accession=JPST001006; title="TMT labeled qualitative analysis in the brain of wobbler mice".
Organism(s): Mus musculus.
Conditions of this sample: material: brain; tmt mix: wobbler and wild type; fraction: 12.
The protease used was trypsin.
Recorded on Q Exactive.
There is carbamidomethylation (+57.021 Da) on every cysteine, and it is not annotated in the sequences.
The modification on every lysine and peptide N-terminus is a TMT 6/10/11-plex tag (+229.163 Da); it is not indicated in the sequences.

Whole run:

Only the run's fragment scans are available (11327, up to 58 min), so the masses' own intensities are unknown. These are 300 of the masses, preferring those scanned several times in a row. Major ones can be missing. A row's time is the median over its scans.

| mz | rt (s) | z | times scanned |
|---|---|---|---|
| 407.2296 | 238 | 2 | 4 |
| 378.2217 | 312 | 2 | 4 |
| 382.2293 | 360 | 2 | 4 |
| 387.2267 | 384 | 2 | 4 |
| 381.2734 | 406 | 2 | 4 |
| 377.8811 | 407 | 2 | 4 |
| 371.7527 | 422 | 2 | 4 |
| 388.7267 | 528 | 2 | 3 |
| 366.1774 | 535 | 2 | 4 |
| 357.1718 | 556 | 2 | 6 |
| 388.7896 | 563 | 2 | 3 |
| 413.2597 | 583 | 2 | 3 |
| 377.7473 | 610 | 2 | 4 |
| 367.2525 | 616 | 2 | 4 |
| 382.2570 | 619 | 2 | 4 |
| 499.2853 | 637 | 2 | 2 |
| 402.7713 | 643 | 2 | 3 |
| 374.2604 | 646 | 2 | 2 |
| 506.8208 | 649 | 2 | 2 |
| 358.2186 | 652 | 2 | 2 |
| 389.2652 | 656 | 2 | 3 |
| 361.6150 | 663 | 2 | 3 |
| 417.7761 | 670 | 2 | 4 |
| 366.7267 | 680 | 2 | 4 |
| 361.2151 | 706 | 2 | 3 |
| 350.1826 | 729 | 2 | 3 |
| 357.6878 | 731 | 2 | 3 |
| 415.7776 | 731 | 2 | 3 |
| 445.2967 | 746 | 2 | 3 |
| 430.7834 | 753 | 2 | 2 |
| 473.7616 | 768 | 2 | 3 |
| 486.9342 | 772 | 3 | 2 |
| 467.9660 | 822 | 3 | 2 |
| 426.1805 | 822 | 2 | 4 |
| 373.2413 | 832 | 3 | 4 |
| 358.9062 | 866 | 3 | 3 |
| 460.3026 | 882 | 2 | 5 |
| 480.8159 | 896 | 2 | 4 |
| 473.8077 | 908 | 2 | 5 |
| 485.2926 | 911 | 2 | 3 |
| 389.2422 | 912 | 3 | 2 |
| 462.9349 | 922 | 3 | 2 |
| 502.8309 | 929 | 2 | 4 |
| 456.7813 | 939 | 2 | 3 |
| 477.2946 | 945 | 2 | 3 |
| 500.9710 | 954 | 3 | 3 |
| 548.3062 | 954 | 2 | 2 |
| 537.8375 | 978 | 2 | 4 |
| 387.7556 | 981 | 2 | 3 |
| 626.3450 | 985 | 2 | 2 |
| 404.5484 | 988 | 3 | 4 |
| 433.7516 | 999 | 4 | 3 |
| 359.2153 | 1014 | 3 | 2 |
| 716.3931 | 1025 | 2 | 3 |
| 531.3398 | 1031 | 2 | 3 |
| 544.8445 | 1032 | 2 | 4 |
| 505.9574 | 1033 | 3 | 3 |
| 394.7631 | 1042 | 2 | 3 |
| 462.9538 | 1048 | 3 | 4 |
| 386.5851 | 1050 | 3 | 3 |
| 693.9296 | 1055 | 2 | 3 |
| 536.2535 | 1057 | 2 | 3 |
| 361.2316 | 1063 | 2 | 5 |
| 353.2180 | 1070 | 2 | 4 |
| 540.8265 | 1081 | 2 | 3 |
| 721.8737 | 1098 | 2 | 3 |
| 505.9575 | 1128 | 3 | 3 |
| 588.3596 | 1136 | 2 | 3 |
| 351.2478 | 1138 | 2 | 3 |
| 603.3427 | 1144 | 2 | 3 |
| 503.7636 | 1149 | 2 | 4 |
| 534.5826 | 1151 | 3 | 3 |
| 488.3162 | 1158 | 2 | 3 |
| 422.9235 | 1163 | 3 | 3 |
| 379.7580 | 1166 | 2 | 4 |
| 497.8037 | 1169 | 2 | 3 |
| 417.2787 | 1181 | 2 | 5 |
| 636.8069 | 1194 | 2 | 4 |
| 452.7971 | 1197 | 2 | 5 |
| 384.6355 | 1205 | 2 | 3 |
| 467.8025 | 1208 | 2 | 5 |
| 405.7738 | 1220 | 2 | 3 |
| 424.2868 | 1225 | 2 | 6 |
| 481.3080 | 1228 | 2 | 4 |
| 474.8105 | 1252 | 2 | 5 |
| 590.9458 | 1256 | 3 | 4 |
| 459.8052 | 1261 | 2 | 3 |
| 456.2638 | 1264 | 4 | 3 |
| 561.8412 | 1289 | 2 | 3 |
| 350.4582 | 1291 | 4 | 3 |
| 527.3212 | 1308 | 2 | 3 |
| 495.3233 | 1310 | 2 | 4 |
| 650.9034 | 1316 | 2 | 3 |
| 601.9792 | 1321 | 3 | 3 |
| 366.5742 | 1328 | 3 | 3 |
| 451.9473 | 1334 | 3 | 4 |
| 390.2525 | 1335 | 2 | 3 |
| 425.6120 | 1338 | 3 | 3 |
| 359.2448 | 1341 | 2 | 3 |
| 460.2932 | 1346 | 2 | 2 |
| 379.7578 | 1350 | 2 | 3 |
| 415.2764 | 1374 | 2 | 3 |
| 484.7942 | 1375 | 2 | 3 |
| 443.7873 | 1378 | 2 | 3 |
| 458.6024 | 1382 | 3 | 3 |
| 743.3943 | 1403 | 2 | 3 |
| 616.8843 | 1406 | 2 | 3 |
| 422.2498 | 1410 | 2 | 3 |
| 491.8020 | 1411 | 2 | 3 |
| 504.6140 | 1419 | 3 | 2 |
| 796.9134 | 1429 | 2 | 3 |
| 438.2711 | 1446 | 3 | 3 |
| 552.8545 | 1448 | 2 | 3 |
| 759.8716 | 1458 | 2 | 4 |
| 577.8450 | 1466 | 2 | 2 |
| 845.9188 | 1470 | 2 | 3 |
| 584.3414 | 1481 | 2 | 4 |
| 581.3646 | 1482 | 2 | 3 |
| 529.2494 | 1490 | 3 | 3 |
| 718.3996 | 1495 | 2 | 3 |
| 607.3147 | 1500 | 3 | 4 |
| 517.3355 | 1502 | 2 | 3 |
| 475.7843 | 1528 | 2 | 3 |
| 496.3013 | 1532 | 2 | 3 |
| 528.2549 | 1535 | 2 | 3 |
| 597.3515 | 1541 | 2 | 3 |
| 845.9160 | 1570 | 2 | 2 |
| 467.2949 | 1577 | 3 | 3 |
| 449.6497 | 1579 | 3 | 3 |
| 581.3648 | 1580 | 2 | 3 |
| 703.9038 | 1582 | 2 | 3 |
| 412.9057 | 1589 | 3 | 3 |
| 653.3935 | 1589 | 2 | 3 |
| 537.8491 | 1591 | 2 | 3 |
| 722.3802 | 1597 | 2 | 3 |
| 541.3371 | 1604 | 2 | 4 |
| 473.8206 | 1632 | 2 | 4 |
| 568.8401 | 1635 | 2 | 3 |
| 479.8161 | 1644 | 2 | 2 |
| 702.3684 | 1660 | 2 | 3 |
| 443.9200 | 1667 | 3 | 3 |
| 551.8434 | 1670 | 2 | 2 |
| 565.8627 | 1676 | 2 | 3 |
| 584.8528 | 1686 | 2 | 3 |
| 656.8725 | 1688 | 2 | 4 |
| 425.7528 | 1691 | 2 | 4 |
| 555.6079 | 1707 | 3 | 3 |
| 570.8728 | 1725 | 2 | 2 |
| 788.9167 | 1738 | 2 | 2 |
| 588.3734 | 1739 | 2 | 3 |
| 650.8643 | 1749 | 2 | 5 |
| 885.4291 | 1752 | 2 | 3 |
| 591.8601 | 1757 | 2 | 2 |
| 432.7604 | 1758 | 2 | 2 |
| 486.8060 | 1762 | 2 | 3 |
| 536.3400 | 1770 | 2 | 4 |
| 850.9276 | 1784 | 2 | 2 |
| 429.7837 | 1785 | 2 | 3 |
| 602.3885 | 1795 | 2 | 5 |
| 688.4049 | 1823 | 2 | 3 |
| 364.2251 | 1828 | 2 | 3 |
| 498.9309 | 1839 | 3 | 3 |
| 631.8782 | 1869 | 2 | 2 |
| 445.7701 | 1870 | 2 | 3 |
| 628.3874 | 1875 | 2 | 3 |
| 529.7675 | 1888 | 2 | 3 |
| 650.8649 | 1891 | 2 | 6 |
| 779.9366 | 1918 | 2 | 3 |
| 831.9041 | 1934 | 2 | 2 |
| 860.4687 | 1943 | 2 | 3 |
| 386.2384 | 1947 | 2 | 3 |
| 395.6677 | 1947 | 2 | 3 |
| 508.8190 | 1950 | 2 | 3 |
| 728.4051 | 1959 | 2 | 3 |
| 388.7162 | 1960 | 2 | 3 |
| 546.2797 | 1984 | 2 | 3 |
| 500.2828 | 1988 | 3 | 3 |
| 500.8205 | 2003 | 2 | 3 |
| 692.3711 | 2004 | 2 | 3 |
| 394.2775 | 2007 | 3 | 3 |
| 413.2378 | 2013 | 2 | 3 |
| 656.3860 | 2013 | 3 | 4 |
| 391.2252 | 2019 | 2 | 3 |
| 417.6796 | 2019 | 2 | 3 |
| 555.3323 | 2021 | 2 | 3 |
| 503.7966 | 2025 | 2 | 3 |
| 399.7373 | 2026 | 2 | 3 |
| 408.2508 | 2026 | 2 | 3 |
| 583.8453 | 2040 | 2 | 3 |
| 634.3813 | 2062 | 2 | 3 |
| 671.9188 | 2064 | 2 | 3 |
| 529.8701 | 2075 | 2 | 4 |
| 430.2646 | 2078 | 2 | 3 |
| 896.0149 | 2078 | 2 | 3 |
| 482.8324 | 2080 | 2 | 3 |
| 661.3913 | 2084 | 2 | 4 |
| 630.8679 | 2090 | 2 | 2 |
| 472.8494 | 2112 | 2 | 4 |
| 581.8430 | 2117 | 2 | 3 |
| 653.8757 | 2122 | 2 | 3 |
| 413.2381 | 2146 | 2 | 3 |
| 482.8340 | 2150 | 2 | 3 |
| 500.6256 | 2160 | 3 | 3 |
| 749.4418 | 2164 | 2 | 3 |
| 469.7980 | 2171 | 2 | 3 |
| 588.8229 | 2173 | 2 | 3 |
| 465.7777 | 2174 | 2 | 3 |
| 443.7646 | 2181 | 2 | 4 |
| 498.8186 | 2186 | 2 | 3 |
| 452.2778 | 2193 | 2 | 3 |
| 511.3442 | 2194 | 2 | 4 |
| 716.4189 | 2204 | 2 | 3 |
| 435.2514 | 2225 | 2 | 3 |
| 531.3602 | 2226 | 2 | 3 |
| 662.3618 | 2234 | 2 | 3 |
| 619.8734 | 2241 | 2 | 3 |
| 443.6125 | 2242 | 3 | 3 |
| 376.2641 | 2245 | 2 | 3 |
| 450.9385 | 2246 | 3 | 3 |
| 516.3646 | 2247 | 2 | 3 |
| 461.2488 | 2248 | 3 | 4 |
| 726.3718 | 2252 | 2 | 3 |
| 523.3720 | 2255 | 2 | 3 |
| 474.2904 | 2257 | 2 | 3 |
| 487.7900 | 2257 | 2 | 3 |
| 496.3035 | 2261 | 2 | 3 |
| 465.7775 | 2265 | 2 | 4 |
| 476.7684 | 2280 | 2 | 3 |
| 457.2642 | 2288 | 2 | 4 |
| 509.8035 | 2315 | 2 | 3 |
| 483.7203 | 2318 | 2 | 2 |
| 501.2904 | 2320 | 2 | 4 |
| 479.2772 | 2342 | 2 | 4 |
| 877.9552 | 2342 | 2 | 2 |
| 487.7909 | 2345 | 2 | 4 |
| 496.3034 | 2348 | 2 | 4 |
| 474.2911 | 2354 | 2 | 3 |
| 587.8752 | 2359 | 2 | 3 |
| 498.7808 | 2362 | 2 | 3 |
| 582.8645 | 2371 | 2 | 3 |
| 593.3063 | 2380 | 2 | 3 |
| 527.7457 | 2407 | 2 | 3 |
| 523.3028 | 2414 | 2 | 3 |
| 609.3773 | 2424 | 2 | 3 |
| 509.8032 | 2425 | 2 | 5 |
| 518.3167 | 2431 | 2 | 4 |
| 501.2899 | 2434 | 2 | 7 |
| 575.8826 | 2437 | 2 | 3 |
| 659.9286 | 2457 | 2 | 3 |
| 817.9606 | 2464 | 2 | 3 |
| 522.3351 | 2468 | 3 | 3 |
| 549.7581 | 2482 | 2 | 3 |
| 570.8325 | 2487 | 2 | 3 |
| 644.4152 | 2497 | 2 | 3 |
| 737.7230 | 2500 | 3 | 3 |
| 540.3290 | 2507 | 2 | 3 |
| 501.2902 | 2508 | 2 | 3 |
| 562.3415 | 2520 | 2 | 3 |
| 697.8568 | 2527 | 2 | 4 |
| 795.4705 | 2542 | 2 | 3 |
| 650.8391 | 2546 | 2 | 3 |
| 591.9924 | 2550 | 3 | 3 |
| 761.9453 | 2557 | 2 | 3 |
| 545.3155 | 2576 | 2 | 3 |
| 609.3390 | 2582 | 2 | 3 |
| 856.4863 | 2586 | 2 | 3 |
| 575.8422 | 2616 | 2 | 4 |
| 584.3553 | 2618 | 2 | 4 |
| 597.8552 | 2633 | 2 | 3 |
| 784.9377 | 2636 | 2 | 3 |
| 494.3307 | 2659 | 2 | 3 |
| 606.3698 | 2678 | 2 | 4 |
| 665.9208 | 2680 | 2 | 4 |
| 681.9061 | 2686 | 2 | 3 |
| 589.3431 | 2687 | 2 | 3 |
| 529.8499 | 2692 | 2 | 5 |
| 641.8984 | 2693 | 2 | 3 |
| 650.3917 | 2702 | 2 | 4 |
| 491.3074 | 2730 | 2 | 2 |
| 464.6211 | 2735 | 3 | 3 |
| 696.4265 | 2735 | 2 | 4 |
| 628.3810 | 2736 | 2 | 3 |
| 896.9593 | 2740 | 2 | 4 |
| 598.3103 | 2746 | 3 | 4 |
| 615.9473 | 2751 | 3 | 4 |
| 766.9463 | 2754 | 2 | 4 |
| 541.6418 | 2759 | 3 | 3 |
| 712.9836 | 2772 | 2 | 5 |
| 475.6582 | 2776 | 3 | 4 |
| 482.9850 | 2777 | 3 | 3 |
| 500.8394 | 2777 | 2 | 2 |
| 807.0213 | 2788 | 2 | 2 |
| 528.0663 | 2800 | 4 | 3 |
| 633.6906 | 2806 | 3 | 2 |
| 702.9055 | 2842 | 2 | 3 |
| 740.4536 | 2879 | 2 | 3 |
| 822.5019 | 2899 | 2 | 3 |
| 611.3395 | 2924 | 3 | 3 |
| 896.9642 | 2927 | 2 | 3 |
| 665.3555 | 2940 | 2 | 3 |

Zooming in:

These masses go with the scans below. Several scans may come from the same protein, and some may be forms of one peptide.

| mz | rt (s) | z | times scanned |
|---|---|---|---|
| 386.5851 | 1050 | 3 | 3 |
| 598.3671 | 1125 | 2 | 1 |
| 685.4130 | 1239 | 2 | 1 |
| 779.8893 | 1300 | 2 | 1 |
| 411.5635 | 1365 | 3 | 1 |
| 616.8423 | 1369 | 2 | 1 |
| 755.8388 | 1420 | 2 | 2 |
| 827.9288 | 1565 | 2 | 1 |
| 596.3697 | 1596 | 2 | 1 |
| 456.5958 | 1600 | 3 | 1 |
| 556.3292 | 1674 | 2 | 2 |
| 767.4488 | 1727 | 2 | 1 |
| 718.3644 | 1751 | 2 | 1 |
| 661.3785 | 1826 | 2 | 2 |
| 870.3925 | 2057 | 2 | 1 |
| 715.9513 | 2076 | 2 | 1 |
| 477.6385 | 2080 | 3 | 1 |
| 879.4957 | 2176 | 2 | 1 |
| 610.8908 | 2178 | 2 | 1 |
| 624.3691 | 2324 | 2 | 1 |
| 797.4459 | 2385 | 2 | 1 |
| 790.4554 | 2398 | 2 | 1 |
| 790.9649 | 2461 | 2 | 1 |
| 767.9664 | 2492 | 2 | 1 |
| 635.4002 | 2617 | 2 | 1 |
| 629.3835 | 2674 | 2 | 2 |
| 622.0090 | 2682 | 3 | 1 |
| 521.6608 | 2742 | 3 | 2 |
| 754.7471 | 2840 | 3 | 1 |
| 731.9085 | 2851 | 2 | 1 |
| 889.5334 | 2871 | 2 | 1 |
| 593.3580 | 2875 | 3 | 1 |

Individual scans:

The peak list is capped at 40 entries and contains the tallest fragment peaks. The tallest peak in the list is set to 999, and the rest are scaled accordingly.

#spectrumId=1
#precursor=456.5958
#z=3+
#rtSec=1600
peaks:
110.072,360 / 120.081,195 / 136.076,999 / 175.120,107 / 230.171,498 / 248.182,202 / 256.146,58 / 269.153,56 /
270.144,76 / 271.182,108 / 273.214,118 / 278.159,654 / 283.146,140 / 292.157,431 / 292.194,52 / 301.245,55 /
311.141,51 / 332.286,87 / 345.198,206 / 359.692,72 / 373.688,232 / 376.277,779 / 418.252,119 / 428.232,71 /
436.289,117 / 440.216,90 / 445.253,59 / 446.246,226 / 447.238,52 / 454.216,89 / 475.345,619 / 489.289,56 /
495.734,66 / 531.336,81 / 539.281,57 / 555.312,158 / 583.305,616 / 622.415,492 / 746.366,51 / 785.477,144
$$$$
Sequences that fit:
  DTHYFVK	99%
Peak labels: 376.277 -> y1, 475.345 -> y2, 622.415 -> y3, 785.477 -> y4, 345.198 -> b1, 446.246 -> b2, 583.305 -> b3, 292.157 -> b3++, 746.366 -> b4, 373.688 -> b4++, 428.232 -> b2-H2O, 418.252 -> a2, 555.312 -> a3, 283.146 -> internal YF-CO, 311.141 -> internal YF, 110.072 -> H immonium, 120.081 -> F immonium, 136.076 -> Y immonium, 230.171 -> intact tag

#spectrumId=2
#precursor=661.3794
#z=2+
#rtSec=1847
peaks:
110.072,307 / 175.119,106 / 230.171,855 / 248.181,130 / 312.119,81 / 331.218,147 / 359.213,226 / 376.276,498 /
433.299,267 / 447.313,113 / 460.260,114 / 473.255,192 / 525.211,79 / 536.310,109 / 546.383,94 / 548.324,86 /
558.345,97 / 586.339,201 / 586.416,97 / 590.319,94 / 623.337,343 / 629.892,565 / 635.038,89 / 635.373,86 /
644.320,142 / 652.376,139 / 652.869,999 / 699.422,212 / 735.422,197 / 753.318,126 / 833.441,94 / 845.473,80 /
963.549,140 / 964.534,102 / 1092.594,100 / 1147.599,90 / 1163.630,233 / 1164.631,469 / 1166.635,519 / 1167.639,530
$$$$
Sequences that fit:
  ENLLSCK	99%
Peak labels: 376.276 -> y1, 536.310 -> y2, 623.337 -> y3, 963.549 -> y6, 359.213 -> b1, 473.255 -> b2, 586.339 -> b3, 699.422 -> b4, 331.218 -> a1, 558.345 -> a3, 652.376 -> precursor-H2O++, 652.869 -> precursor-NH3++, 230.171 -> intact tag

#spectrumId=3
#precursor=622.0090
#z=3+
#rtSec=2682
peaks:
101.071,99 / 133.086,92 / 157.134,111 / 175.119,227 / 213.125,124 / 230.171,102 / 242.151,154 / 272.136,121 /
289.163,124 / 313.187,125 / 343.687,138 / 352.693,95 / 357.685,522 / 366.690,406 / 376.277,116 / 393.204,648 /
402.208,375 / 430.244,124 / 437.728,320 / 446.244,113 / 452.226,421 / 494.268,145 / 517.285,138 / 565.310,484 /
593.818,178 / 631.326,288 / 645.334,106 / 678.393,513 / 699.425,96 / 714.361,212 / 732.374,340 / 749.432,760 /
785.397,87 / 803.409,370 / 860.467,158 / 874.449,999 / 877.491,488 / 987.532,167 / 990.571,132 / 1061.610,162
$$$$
Sequences that fit:
  TDANTAALQAILYNR	99%
Peak labels: 175.119 -> y1, 289.163 -> y2, 452.226 -> y3, 565.310 -> y4, 678.393 -> y5, 749.432 -> y6, 877.491 -> y7, 990.571 -> y8, 1061.610 -> y9, 446.244 -> b2, 517.285 -> b3, 631.326 -> b4, 732.374 -> b5, 803.409 -> b6, 874.449 -> b7, 987.532 -> b8, 272.136 -> y2-NH3, 860.467 -> y7-NH3, 714.361 -> b5-H2O, 785.397 -> b6-H2O, 242.151 -> internal LQ, 313.187 -> internal ALQ, 101.071 -> Q immonium, 230.171 -> intact tag

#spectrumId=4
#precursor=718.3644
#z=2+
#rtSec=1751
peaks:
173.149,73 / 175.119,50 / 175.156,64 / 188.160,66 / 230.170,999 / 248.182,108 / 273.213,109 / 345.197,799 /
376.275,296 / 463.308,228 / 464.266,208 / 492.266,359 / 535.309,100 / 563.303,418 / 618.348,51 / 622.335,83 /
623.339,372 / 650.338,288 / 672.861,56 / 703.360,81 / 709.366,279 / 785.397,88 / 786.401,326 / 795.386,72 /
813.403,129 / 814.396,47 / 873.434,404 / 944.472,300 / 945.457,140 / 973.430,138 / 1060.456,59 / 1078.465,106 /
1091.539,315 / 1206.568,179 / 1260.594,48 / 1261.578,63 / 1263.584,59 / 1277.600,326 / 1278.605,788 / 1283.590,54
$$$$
Sequences that fit:
  DFASYCSK	99%
Peak labels: 376.275 -> y1, 463.308 -> y2, 623.339 -> y3, 786.401 -> y4, 873.434 -> y5, 944.472 -> y6, 1091.539 -> y7, 345.197 -> b1, 492.266 -> b2, 563.303 -> b3, 650.338 -> b4, 813.403 -> b5, 973.430 -> b6, 1060.456 -> b7, 795.386 -> b5-H2O, 464.266 -> a2, 535.309 -> a3, 709.366 -> precursor-H2O++, 230.170 -> intact tag

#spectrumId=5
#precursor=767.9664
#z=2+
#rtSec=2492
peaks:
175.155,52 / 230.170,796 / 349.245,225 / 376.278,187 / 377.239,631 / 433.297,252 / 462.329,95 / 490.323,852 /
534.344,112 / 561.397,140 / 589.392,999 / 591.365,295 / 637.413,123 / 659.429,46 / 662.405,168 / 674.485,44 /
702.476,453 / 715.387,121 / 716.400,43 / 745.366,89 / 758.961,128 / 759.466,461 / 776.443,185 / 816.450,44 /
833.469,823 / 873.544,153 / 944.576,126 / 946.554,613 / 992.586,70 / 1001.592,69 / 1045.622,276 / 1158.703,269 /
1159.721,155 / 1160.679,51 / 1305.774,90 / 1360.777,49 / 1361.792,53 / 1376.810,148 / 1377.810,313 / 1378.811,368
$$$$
Sequences that fit:
  FLVIGNAGTGK	99%
Peak labels: 376.278 -> y1, 433.297 -> y2, 534.344 -> y3, 591.365 -> y4, 662.405 -> y5, 776.443 -> y6, 833.469 -> y7, 946.554 -> y8, 1045.622 -> y9, 1158.703 -> y10, 377.239 -> b1, 490.323 -> b2, 589.392 -> b3, 702.476 -> b4, 873.544 -> b6, 944.576 -> b7, 1001.592 -> b8, 349.245 -> a1, 462.329 -> a2, 561.397 -> a3, 674.485 -> a4, 758.961 -> precursor-H2O++, 230.170 -> intact tag

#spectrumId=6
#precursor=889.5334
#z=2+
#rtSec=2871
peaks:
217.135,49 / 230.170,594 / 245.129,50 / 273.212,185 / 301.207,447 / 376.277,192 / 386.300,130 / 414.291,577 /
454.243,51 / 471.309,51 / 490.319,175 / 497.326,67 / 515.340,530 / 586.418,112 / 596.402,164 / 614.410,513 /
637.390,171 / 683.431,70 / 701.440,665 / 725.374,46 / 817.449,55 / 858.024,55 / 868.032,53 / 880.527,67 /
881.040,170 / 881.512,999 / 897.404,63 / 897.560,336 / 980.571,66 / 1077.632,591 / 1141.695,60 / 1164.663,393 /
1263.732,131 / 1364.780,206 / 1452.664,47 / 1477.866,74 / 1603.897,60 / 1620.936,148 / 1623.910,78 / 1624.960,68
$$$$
Sequences that fit:
  AITVSPVPFFNK	99%
Peak labels: 376.277 -> y1, 490.319 -> y2, 637.390 -> y3, 881.512 -> y5, 980.571 -> y6, 1077.632 -> y7, 1164.663 -> y8, 1263.732 -> y9, 1364.780 -> y10, 1477.866 -> y11, 301.207 -> b1, 414.291 -> b2, 515.340 -> b3, 614.410 -> b4, 701.440 -> b5, 897.560 -> b7, 1141.695 -> b9, 497.326 -> b3-H2O, 596.402 -> b4-H2O, 683.431 -> b5-H2O, 273.212 -> a1, 386.300 -> a2, 880.527 -> precursor-H2O++, 217.135 -> internal PF-CO, 245.129 -> internal PF, 230.170 -> intact tag

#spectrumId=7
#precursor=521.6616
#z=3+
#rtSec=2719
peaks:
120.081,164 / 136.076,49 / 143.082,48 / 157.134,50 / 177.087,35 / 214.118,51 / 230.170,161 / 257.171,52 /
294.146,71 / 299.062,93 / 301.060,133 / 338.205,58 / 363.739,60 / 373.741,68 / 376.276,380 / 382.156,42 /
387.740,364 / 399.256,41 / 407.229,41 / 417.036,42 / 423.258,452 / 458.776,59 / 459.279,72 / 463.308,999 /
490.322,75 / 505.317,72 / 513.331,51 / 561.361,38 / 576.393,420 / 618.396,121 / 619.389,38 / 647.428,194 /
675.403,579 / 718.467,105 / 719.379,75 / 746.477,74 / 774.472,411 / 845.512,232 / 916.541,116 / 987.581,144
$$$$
Sequences that fit:
  FLAGGVAAAISK	99%
Peak labels: 376.276 -> y1, 463.308 -> y2, 576.393 -> y3, 647.428 -> y4, 718.467 -> y5, 490.322 -> b2, 561.361 -> b3, 675.403 -> b5, 774.472 -> b6, 845.512 -> b7, 916.541 -> b8, 987.581 -> b9, 746.477 -> a6, 143.082 -> internal AA, 214.118 -> internal GGV, 120.081 -> F immonium, 230.170 -> intact tag

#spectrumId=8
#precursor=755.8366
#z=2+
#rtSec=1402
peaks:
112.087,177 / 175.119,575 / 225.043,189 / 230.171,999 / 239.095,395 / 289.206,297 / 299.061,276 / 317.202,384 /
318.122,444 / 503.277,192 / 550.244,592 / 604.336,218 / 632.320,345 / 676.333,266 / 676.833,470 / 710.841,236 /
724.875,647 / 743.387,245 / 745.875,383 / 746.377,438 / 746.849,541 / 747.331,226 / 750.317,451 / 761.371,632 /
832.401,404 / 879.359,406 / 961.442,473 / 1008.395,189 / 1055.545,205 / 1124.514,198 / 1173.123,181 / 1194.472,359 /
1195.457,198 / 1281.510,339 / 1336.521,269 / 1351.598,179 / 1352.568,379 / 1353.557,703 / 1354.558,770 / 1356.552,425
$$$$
Sequences that fit:
  SWEEAESQCR	99%
Peak labels: 175.119 -> y1, 550.244 -> y4, 750.317 -> y6, 879.359 -> y7, 1008.395 -> y8, 1194.472 -> y9, 317.202 -> b1, 503.277 -> b2, 632.320 -> b3, 761.371 -> b4, 832.401 -> b5, 961.442 -> b6, 318.122 -> y2-NH3, 289.206 -> a1, 604.336 -> a3, 746.849 -> precursor-H2O++, 747.331 -> precursor-NH3++, 112.087 -> R-NH3 immonium, 230.171 -> intact tag

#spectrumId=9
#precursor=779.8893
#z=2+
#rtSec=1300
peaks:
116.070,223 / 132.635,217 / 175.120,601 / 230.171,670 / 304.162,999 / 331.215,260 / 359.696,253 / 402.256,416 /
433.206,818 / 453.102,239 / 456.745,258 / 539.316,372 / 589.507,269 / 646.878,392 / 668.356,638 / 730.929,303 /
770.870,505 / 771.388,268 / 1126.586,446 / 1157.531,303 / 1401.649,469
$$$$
Sequences that fit:
  TAHEIMVDEER	99%
Peak labels: 175.120 -> y1, 304.162 -> y2, 433.206 -> y3, 1157.531 -> y9, 331.215 -> b1, 402.256 -> b2, 539.316 -> b3, 668.356 -> b4, 456.745 -> b6++, 1126.586 -> b8, 771.388 -> precursor-NH3++, 230.171 -> intact tag

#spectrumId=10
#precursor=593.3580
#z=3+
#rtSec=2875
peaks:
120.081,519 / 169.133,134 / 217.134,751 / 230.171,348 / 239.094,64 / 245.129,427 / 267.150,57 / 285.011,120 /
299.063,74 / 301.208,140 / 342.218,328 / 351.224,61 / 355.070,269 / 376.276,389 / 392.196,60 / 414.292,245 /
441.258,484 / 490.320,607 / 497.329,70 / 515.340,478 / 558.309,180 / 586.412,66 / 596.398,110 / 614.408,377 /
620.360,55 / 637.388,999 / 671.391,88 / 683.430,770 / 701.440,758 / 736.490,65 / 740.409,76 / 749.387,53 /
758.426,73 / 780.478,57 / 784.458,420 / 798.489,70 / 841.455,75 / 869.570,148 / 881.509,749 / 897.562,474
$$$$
Same neutral mass as scan 6, at another charge and at about the same time. Recurring here: that scan's b3, b4, b5, b7, y1, y2, y3 and y5.
Sequences that fit:
  AITVSPVPFFNK	99%
Peak labels: 376.276 -> y1, 490.320 -> y2, 637.388 -> y3, 784.458 -> y4, 881.509 -> y5, 441.258 -> y5++, 301.208 -> b1, 414.292 -> b2, 515.340 -> b3, 614.408 -> b4, 701.440 -> b5, 798.489 -> b6, 897.562 -> b7, 620.360 -> y3-NH3, 497.329 -> b3-H2O, 596.398 -> b4-H2O, 683.430 -> b5-H2O, 780.478 -> b6-H2O, 586.412 -> a4, 869.570 -> a7, 217.134 -> internal PF-CO, 245.129 -> internal PF, 392.196 -> internal PFF, 120.081 -> F immonium, 230.171 -> intact tag

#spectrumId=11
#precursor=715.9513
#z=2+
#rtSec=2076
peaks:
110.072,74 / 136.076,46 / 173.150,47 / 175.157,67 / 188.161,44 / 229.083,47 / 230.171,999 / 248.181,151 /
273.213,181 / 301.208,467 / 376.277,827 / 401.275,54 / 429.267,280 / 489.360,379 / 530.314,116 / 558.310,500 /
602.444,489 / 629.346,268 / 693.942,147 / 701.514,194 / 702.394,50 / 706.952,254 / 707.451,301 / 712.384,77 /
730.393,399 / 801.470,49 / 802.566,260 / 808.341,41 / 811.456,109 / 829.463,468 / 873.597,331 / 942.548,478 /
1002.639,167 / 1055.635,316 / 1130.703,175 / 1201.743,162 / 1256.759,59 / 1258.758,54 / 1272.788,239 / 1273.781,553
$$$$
Sequences that fit:
  AQEATVLLK	99%
Peak labels: 376.277 -> y1, 489.360 -> y2, 602.444 -> y3, 701.514 -> y4, 802.566 -> y5, 873.597 -> y6, 1002.639 -> y7, 1130.703 -> y8, 301.208 -> b1, 429.267 -> b2, 558.310 -> b3, 629.346 -> b4, 730.393 -> b5, 829.463 -> b6, 942.548 -> b7, 1055.635 -> b8, 712.384 -> b5-H2O, 811.456 -> b6-H2O, 273.213 -> a1, 401.275 -> a2, 530.314 -> a3, 801.470 -> a6, 706.952 -> precursor-H2O++, 230.171 -> intact tag, 707.451 -> precursor-H2O++ isotope

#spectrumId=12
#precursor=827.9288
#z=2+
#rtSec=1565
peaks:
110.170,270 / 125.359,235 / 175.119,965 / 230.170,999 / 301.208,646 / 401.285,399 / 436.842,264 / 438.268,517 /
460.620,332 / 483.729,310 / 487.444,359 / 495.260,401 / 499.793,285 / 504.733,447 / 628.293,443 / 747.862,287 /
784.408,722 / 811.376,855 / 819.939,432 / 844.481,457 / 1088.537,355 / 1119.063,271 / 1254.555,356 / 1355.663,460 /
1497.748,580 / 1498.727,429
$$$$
Sequences that fit:
  AHEEDNTVELLR	99%
Peak labels: 175.119 -> y1, 401.285 -> y3, 844.481 -> y7, 1088.537 -> y9, 301.208 -> b1, 438.268 -> b2, 811.376 -> b5, 1254.555 -> b9, 504.733 -> b7-H2O++, 230.170 -> intact tag

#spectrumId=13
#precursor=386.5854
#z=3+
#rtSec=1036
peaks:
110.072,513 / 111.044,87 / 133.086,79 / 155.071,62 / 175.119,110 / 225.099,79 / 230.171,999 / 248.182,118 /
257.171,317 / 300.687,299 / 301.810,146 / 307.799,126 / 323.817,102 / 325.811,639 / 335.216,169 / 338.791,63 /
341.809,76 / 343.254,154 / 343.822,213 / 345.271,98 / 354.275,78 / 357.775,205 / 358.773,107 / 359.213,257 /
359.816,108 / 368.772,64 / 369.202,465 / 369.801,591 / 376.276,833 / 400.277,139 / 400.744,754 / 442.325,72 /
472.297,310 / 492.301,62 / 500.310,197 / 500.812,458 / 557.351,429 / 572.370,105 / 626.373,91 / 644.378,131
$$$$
Sequences that fit: unassigned

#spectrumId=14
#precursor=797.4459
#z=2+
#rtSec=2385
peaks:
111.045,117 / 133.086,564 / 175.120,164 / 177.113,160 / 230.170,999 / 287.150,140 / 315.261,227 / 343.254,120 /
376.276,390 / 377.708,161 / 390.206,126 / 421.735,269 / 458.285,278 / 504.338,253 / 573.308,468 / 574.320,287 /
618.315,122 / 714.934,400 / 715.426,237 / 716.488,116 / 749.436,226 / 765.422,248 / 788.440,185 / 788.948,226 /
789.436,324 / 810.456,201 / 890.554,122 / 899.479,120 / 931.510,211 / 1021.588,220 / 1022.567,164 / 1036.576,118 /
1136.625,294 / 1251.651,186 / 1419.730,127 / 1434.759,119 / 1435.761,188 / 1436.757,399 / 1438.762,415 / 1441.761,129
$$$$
Sequences that fit:
  LDDMSSIVQK	99%
Peak labels: 376.276 -> y1, 504.338 -> y2, 716.488 -> y4, 890.554 -> y6, 1021.588 -> y7, 1136.625 -> y8, 1251.651 -> y9, 343.254 -> b1, 458.285 -> b2, 573.308 -> b3, 315.261 -> a1, 788.440 -> precursor-H2O++, 788.948 -> precursor-NH3++, 230.170 -> intact tag

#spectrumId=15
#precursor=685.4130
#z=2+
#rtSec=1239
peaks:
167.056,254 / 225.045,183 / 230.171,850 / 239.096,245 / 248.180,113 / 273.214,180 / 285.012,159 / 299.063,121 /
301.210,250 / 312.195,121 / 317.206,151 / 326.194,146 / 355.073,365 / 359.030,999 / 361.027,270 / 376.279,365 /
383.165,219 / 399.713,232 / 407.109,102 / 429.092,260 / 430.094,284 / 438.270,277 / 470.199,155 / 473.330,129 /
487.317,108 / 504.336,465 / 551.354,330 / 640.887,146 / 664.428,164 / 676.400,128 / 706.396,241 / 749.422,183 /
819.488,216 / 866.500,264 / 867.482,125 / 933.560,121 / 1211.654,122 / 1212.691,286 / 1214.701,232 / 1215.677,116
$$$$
Sequences that fit:
  AHIISDQK	99%
Peak labels: 376.279 -> y1, 504.336 -> y2, 706.396 -> y4, 819.488 -> y5, 301.210 -> b1, 438.270 -> b2, 551.354 -> b3, 866.500 -> b6, 273.214 -> a1, 230.171 -> intact tag

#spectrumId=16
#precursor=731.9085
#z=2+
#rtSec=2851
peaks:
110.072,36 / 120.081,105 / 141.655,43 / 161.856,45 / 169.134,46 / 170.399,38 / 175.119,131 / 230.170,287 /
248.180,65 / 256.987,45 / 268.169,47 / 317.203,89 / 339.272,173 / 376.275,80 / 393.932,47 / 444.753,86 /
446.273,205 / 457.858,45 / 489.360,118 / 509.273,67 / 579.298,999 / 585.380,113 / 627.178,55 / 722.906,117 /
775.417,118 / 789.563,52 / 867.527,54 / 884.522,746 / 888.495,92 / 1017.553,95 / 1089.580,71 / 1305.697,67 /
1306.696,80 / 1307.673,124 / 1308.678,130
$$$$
Sequences that fit:
  SFDPVLEALSR	99%
Peak labels: 175.119 -> y1, 446.273 -> y4, 884.522 -> y8, 317.203 -> b1, 579.298 -> b3, 775.417 -> b5, 888.495 -> b6, 1017.553 -> b7, 722.906 -> precursor-H2O++, 120.081 -> F immonium, 230.170 -> intact tag

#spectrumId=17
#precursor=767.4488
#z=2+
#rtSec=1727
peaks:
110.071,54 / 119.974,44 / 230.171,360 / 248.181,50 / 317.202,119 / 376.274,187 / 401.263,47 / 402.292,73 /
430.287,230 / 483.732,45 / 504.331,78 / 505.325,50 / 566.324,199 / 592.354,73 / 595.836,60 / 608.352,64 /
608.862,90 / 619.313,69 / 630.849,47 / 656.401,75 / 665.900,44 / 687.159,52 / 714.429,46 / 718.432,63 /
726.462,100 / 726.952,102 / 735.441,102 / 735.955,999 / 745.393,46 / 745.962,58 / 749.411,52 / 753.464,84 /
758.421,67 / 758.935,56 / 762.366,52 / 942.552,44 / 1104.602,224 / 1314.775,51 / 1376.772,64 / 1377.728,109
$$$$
Sequences that fit:
  SLPNSTLSEK	98%
Peak labels: 376.274 -> y1, 505.325 -> y2, 592.354 -> y3, 1104.602 -> y8, 317.202 -> b1, 430.287 -> b2, 942.552 -> b7, 402.292 -> a2, 758.935 -> precursor-NH3++, 230.171 -> intact tag

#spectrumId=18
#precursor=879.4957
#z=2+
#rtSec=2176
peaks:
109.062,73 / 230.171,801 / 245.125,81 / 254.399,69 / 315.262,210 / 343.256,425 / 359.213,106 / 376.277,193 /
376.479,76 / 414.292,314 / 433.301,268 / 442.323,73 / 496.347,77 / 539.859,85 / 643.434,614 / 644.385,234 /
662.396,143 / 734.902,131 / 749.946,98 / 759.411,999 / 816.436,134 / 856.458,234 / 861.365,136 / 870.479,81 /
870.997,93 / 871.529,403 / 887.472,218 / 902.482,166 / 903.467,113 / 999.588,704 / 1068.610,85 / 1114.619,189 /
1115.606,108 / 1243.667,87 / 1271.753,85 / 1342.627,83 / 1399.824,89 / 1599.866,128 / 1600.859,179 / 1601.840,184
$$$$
Sequences that fit:
  IATEN[+0.9840]GAPMPLGK	99%
Peak labels: 376.277 -> y1, 433.301 -> y2, 643.434 -> y4, 871.529 -> y6, 999.588 -> y8, 1114.619 -> y9, 1243.667 -> y10, 343.256 -> b1, 414.292 -> b2, 644.385 -> b4, 759.411 -> b5, 816.436 -> b6, 887.472 -> b7, 315.262 -> a1, 870.997 -> precursor-NH3++, 230.171 -> intact tag

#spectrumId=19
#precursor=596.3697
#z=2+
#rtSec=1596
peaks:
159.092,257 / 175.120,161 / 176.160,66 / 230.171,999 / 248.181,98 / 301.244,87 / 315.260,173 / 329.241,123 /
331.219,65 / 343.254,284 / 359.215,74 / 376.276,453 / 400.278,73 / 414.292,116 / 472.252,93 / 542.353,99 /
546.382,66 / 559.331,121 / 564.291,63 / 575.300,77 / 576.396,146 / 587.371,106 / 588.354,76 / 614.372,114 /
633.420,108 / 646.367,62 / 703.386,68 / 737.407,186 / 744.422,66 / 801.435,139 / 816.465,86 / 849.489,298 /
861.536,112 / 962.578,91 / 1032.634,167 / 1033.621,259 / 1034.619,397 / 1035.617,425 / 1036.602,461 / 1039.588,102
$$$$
Sequences that fit:
  ISESGIK	90%
Peak labels: 376.276 -> y1, 546.382 -> y3, 633.420 -> y4, 849.489 -> y6, 343.254 -> b1, 559.331 -> b3, 646.367 -> b4, 703.386 -> b5, 816.465 -> b6, 315.260 -> a1, 587.371 -> precursor-H2O++, 230.171 -> intact tag

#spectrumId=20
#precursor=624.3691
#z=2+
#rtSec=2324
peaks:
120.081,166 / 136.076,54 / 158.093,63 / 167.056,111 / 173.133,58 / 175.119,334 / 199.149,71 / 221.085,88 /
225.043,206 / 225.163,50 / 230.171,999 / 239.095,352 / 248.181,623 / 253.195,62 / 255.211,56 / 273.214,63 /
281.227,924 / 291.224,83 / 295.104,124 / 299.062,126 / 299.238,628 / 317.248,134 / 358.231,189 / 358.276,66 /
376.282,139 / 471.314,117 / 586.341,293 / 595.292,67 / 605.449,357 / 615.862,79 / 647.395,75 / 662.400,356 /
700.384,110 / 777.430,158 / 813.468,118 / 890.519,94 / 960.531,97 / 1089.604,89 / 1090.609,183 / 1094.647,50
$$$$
Sequences that fit:
  QIN[+0.9840]NIFLR	99%
Peak labels: 175.119 -> y1, 662.400 -> y5, 777.430 -> y6, 890.519 -> y7, 358.231 -> b1, 471.314 -> b2, 586.341 -> b3, 700.384 -> b4, 813.468 -> b5, 960.531 -> b6, 158.093 -> y1-NH3, 615.862 -> precursor-NH3++, 120.081 -> F immonium, 230.171 -> intact tag

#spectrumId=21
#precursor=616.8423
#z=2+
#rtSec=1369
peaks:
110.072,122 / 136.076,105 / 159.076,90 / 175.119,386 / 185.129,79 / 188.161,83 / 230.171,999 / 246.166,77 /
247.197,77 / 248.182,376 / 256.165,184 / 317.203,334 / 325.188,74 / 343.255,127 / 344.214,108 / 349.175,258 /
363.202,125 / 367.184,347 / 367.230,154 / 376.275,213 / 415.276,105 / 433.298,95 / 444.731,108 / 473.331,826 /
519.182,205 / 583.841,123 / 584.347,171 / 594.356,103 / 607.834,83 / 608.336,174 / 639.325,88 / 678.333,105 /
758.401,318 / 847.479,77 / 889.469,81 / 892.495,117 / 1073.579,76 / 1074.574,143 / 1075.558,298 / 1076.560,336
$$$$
Sequences that fit:
  NHLMYAVR	98%
Peak labels: 175.119 -> y1, 639.325 -> y5, 889.469 -> y7, 344.214 -> b1, 594.356 -> b3, 363.202 -> b4++, 444.731 -> b5++, 607.834 -> precursor-H2O++, 608.336 -> precursor-NH3++, 110.072 -> H immonium, 136.076 -> Y immonium, 230.171 -> intact tag

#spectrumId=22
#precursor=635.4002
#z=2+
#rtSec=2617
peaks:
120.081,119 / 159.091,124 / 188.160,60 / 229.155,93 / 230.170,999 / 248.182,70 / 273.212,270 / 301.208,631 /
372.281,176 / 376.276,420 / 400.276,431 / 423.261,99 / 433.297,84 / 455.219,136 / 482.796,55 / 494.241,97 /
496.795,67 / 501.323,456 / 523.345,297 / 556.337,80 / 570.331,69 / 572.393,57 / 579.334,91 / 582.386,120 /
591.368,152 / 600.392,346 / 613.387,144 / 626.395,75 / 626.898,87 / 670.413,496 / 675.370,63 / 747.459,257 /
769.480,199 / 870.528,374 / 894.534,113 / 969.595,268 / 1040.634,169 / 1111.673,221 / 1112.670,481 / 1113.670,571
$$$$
Sequences that fit:
  AVTVFFK	99%
Peak labels: 376.276 -> y1, 523.345 -> y2, 670.413 -> y3, 769.480 -> y4, 870.528 -> y5, 969.595 -> y6, 301.208 -> b1, 400.276 -> b2, 501.323 -> b3, 600.392 -> b4, 747.459 -> b5, 894.534 -> b6, 582.386 -> b4-H2O, 273.212 -> a1, 372.281 -> a2, 572.393 -> a4, 626.395 -> precursor-H2O++, 120.081 -> F immonium, 230.170 -> intact tag, 626.898 -> precursor-H2O++ isotope

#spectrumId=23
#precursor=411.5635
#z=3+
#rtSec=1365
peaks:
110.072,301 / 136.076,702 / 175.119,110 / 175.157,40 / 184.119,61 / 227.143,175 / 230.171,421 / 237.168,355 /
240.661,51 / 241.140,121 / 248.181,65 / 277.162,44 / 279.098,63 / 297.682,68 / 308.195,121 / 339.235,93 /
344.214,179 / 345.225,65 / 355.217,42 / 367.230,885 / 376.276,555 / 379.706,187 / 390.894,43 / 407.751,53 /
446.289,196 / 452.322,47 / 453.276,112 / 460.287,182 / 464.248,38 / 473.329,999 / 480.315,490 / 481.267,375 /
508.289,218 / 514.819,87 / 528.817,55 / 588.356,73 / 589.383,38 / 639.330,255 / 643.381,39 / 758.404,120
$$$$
The same neutral mass as scan 21, in a different charge state and at about the same time. The peaks in common include scan 21's b1, y1 and y5.
Sequences that fit:
  NHLMYAVR	99%
Peak labels: 175.119 -> y1, 345.225 -> y3, 508.289 -> y4, 639.330 -> y5, 344.214 -> b1, 241.140 -> b2++, 297.682 -> b3++, 464.248 -> b2-NH3, 453.276 -> a2, 110.072 -> H immonium, 136.076 -> Y immonium, 230.171 -> intact tag

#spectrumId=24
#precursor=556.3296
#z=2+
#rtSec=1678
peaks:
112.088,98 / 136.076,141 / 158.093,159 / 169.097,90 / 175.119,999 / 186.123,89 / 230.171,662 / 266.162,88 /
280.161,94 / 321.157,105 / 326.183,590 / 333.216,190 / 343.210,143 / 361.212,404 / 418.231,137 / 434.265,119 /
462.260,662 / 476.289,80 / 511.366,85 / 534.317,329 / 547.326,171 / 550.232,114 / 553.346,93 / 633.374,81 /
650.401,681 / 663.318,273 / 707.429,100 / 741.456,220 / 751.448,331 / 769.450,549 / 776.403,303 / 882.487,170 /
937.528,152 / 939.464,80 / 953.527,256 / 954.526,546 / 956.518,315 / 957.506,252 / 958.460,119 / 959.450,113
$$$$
Sequences that fit:
  MTPPLPAR	99%
Peak labels: 175.119 -> y1, 343.210 -> y3, 553.346 -> y5, 650.401 -> y6, 751.448 -> y7, 361.212 -> b1, 462.260 -> b2, 769.450 -> b5, 158.093 -> y1-NH3, 326.183 -> y3-NH3, 633.374 -> y6-NH3, 333.216 -> a1, 434.265 -> a2, 741.456 -> a5, 547.326 -> precursor-H2O++, 169.097 -> internal PA, 476.289 -> internal PPLPA, 112.088 -> R-NH3 immonium, 230.171 -> intact tag

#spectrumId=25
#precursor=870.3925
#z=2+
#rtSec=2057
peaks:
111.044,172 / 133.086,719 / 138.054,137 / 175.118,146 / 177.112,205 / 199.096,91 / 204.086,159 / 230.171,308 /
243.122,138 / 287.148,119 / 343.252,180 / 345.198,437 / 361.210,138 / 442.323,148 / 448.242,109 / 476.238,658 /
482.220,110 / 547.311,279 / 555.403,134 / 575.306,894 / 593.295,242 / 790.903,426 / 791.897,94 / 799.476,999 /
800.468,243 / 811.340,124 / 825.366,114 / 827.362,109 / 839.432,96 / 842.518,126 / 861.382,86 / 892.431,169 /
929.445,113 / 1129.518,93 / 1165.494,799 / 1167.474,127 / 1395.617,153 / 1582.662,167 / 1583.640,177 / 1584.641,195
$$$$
Sequences that fit:
  DMVPQEAEEFCR	99%
Peak labels: 175.118 -> y1, 482.220 -> y3, 811.340 -> y6, 1165.494 -> y9, 1395.617 -> y11, 345.198 -> b1, 476.238 -> b2, 575.306 -> b3, 929.445 -> b6, 448.242 -> a2, 547.311 -> a3, 861.382 -> precursor-H2O++, 230.171 -> intact tag

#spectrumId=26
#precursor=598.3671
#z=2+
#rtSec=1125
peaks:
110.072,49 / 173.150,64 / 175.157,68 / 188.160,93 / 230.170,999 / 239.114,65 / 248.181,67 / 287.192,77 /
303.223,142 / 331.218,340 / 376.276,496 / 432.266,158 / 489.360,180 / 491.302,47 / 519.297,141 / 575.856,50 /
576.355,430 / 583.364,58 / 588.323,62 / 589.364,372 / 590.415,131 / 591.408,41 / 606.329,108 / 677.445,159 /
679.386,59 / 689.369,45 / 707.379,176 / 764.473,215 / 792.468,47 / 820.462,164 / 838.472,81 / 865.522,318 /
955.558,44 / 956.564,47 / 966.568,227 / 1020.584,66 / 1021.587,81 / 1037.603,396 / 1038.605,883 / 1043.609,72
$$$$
Sequences that fit:
  TTSSTLK	99%
Peak labels: 376.276 -> y1, 489.360 -> y2, 590.415 -> y3, 677.445 -> y4, 764.473 -> y5, 865.522 -> y6, 331.218 -> b1, 432.266 -> b2, 519.297 -> b3, 606.329 -> b4, 707.379 -> b5, 820.462 -> b6, 588.323 -> b4-H2O, 689.369 -> b5-H2O, 303.223 -> a1, 491.302 -> a3, 679.386 -> a5, 792.468 -> a6, 589.364 -> precursor-H2O++, 230.170 -> intact tag

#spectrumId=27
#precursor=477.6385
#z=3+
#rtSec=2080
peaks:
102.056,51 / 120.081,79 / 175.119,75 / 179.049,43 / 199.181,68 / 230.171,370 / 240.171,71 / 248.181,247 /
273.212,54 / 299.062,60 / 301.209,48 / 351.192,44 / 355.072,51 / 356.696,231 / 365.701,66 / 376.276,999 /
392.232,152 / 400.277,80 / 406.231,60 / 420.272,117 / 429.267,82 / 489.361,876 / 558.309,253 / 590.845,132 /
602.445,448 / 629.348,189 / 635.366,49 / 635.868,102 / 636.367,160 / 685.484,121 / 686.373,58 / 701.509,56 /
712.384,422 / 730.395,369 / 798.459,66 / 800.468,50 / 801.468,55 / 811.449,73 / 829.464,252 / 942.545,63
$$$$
Same neutral mass as scan 11, at another charge and at about the same time. Shared peaks include scan 11's b4, b5, b6, b7, y1, y2, y3 and y4.
Sequences that fit:
  AQEATVLLK	99%
Peak labels: 376.276 -> y1, 489.361 -> y2, 602.445 -> y3, 701.509 -> y4, 301.209 -> b1, 429.267 -> b2, 558.309 -> b3, 629.348 -> b4, 730.395 -> b5, 829.464 -> b6, 942.545 -> b7, 712.384 -> b5-H2O, 811.449 -> b6-H2O, 273.212 -> a1, 801.468 -> a6, 102.056 -> E immonium, 230.171 -> intact tag

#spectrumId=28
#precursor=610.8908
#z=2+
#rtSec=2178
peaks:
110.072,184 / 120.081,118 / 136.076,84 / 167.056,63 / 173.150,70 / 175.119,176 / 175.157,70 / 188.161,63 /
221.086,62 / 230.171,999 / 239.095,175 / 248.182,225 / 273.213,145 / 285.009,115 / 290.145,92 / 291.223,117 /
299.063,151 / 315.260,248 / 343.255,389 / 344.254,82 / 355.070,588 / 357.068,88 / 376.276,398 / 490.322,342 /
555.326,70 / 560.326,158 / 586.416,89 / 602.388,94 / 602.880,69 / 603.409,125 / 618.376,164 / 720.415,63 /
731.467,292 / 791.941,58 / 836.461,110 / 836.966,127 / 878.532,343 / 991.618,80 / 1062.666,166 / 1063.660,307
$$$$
Sequences that fit:
  LFAAVNK	25%
Peak labels: 376.276 -> y1, 878.532 -> y6, 343.255 -> b1, 490.322 -> b2, 731.467 -> b5, 315.260 -> a1, 120.081 -> F immonium, 230.171 -> intact tag

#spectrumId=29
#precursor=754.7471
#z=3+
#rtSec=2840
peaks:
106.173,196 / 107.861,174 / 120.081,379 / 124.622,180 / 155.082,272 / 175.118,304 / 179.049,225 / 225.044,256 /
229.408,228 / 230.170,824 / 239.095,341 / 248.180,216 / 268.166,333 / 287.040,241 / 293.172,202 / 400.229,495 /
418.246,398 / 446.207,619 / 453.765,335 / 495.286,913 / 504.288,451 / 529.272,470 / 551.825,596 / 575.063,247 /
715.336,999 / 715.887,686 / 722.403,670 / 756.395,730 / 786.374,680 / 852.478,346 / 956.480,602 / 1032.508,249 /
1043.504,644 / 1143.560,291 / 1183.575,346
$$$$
Sequences that fit:
  GPPPSGIATLVSGIAGEEPQR	90%
Peak labels: 175.118 -> y1, 400.229 -> y3, 529.272 -> y4, 715.336 -> y6, 786.374 -> y7, 956.480 -> y9, 1043.504 -> y10, 722.403 -> b6, 230.170 -> intact tag

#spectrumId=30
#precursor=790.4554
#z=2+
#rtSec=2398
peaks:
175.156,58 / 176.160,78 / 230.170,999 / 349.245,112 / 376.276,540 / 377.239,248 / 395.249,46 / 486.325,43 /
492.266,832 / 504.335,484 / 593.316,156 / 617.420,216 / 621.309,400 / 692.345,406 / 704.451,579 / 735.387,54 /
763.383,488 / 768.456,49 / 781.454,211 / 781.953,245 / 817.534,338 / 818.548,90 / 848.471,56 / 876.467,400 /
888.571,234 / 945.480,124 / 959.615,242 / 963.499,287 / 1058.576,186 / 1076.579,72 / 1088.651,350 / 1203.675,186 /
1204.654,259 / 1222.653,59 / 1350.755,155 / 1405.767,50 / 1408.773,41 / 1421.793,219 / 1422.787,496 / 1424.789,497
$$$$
Sequences that fit:
  FDEAALSIQK	99%
Peak labels: 376.276 -> y1, 504.335 -> y2, 617.420 -> y3, 704.451 -> y4, 817.534 -> y5, 888.571 -> y6, 959.615 -> y7, 1088.651 -> y8, 1203.675 -> y9, 377.239 -> b1, 492.266 -> b2, 621.309 -> b3, 692.345 -> b4, 763.383 -> b5, 876.467 -> b6, 963.499 -> b7, 1076.579 -> b8, 486.325 -> y2-H2O, 945.480 -> b7-H2O, 1058.576 -> b8-H2O, 349.245 -> a1, 593.316 -> a3, 735.387 -> a5, 848.471 -> a6, 781.454 -> precursor-H2O++, 781.953 -> precursor-NH3++, 230.170 -> intact tag

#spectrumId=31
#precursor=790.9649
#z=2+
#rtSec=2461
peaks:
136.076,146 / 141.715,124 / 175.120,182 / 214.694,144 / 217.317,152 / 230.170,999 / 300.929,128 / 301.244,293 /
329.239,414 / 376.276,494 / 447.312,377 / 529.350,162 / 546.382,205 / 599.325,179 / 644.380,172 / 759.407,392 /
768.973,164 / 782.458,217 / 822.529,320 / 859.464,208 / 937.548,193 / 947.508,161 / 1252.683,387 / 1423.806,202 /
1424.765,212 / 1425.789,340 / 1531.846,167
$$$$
Sequences that fit:
  VTVDDYLVAK	99%
Peak labels: 376.276 -> y1, 447.312 -> y2, 546.382 -> y3, 822.529 -> y5, 937.548 -> y6, 1252.683 -> y9, 329.239 -> b1, 529.350 -> b3, 644.380 -> b4, 759.407 -> b5, 301.244 -> a1, 782.458 -> precursor-NH3++, 136.076 -> Y immonium, 230.170 -> intact tag

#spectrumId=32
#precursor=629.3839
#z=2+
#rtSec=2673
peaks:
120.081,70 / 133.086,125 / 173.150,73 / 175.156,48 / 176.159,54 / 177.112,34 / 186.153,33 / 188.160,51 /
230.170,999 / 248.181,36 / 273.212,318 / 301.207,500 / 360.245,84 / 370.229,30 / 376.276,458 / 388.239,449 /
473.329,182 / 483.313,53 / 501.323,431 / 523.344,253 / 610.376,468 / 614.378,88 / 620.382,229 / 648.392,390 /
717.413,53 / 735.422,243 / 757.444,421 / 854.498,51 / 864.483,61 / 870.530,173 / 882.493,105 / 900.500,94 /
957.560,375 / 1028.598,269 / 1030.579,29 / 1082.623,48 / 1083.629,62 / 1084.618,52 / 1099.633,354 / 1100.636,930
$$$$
Sequences that fit:
  ASLFSFK	99%
Peak labels: 376.276 -> y1, 523.344 -> y2, 610.376 -> y3, 757.444 -> y4, 870.530 -> y5, 957.560 -> y6, 301.207 -> b1, 388.239 -> b2, 501.323 -> b3, 648.392 -> b4, 735.422 -> b5, 882.493 -> b6, 370.229 -> b2-H2O, 483.313 -> b3-H2O, 717.413 -> b5-H2O, 864.483 -> b6-H2O, 273.212 -> a1, 360.245 -> a2, 473.329 -> a3, 854.498 -> a6, 620.382 -> precursor-H2O++, 120.081 -> F immonium, 230.170 -> intact tag

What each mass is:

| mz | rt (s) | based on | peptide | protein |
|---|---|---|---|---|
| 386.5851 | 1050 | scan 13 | no label | - |
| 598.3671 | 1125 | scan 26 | TTSSTLK | Pip5k1c |
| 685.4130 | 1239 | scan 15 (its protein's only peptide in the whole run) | AHIISDQK | Cul4b (rests on one peptide) |
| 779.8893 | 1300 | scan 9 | TAHEIMVDEER | Mrpl1 |
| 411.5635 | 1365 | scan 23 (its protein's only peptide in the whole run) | NHLMYAVR | Tsc22d3 (rests on one peptide) |
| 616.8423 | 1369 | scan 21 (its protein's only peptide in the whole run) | NHLMYAVR | Tsc22d3 (rests on one peptide) |
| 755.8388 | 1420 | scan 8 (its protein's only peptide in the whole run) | SWEEAESQCR | Bcan (rests on one peptide) |
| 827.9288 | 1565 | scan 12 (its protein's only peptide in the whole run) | AHEEDNTVELLR | Nat8l (rests on one peptide) |
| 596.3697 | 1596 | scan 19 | ISESGIK | Exoc4 |
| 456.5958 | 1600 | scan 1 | DTHYFVK | Tenm4 (or a close relative) |
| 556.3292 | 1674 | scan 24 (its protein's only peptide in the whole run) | MTPPLPAR | Gfap (rests on one peptide) |
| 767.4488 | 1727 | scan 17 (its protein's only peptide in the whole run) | SLPNSTLSEK | Plekho2 (rests on one peptide) |
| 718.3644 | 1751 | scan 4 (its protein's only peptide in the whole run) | DFASYCSK | Unc13a (rests on one peptide) |
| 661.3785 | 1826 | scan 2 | ENLLSCK | Exoc4 |
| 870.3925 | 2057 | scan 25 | DMVPQEAEEFCR | Tenm4 |
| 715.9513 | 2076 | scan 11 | AQEATVLLK | Sptb |
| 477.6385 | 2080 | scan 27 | AQEATVLLK | Sptb |
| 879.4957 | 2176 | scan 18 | IATEN[+0.9840]GAPMPLGK | Svop |
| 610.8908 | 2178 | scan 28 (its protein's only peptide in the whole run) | LFAAVNK (only a guess) | Ermard, if the peptide is right (rests on one peptide) |
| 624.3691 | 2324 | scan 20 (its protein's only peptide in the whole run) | QIN[+0.9840]NIFLR | Ppp2r5e (or a close relative) (rests on one peptide) |
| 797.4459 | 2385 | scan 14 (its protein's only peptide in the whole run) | LDDMSSIVQK | Nxf1 (rests on one peptide) |
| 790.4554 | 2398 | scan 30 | FDEAALSIQK | Napg |
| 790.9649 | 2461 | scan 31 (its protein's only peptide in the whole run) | VTVDDYLVAK | Snx13 (rests on one peptide) |
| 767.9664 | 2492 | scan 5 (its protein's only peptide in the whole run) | FLVIGNAGTGK | Rab4a (rests on one peptide) |
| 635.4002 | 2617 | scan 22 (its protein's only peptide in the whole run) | AVTVFFK | Slc16a7 (rests on one peptide) |
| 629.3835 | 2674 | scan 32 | ASLFSFK | Scn2a |
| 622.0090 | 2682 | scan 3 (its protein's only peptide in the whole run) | TDANTAALQAILYNR | Mtnd5 (rests on one peptide) |
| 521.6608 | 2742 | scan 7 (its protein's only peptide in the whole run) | FLAGGVAAAISK | Slc25a5 (rests on one peptide) |
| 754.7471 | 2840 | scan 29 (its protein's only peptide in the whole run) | GPPPSGIATLVSGIAGEEPQR | Dctn1 (rests on one peptide) |
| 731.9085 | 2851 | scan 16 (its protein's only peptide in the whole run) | SFDPVLEALSR | Cc2d1a (rests on one peptide) |
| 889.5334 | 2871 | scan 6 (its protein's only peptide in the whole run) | AITVSPVPFFNK | Dnajc6 (rests on one peptide) |
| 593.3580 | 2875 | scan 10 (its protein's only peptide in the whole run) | AITVSPVPFFNK | Dnajc6 (rests on one peptide) |

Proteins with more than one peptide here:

- Scans 1 and 25: 2 peptides of Teneurin-4 (Tenm4, Q3UHK6). These scans cover residues 62-73 and 2617-2623 of its 2771 residues. 1 of the peptides could also come from a close relative.
- Scans 2 and 19: 2 peptides of Exocyst complex component 4 (Exoc4, O35382). These scans cover residues 95-101 and 863-869 of its 975 residues.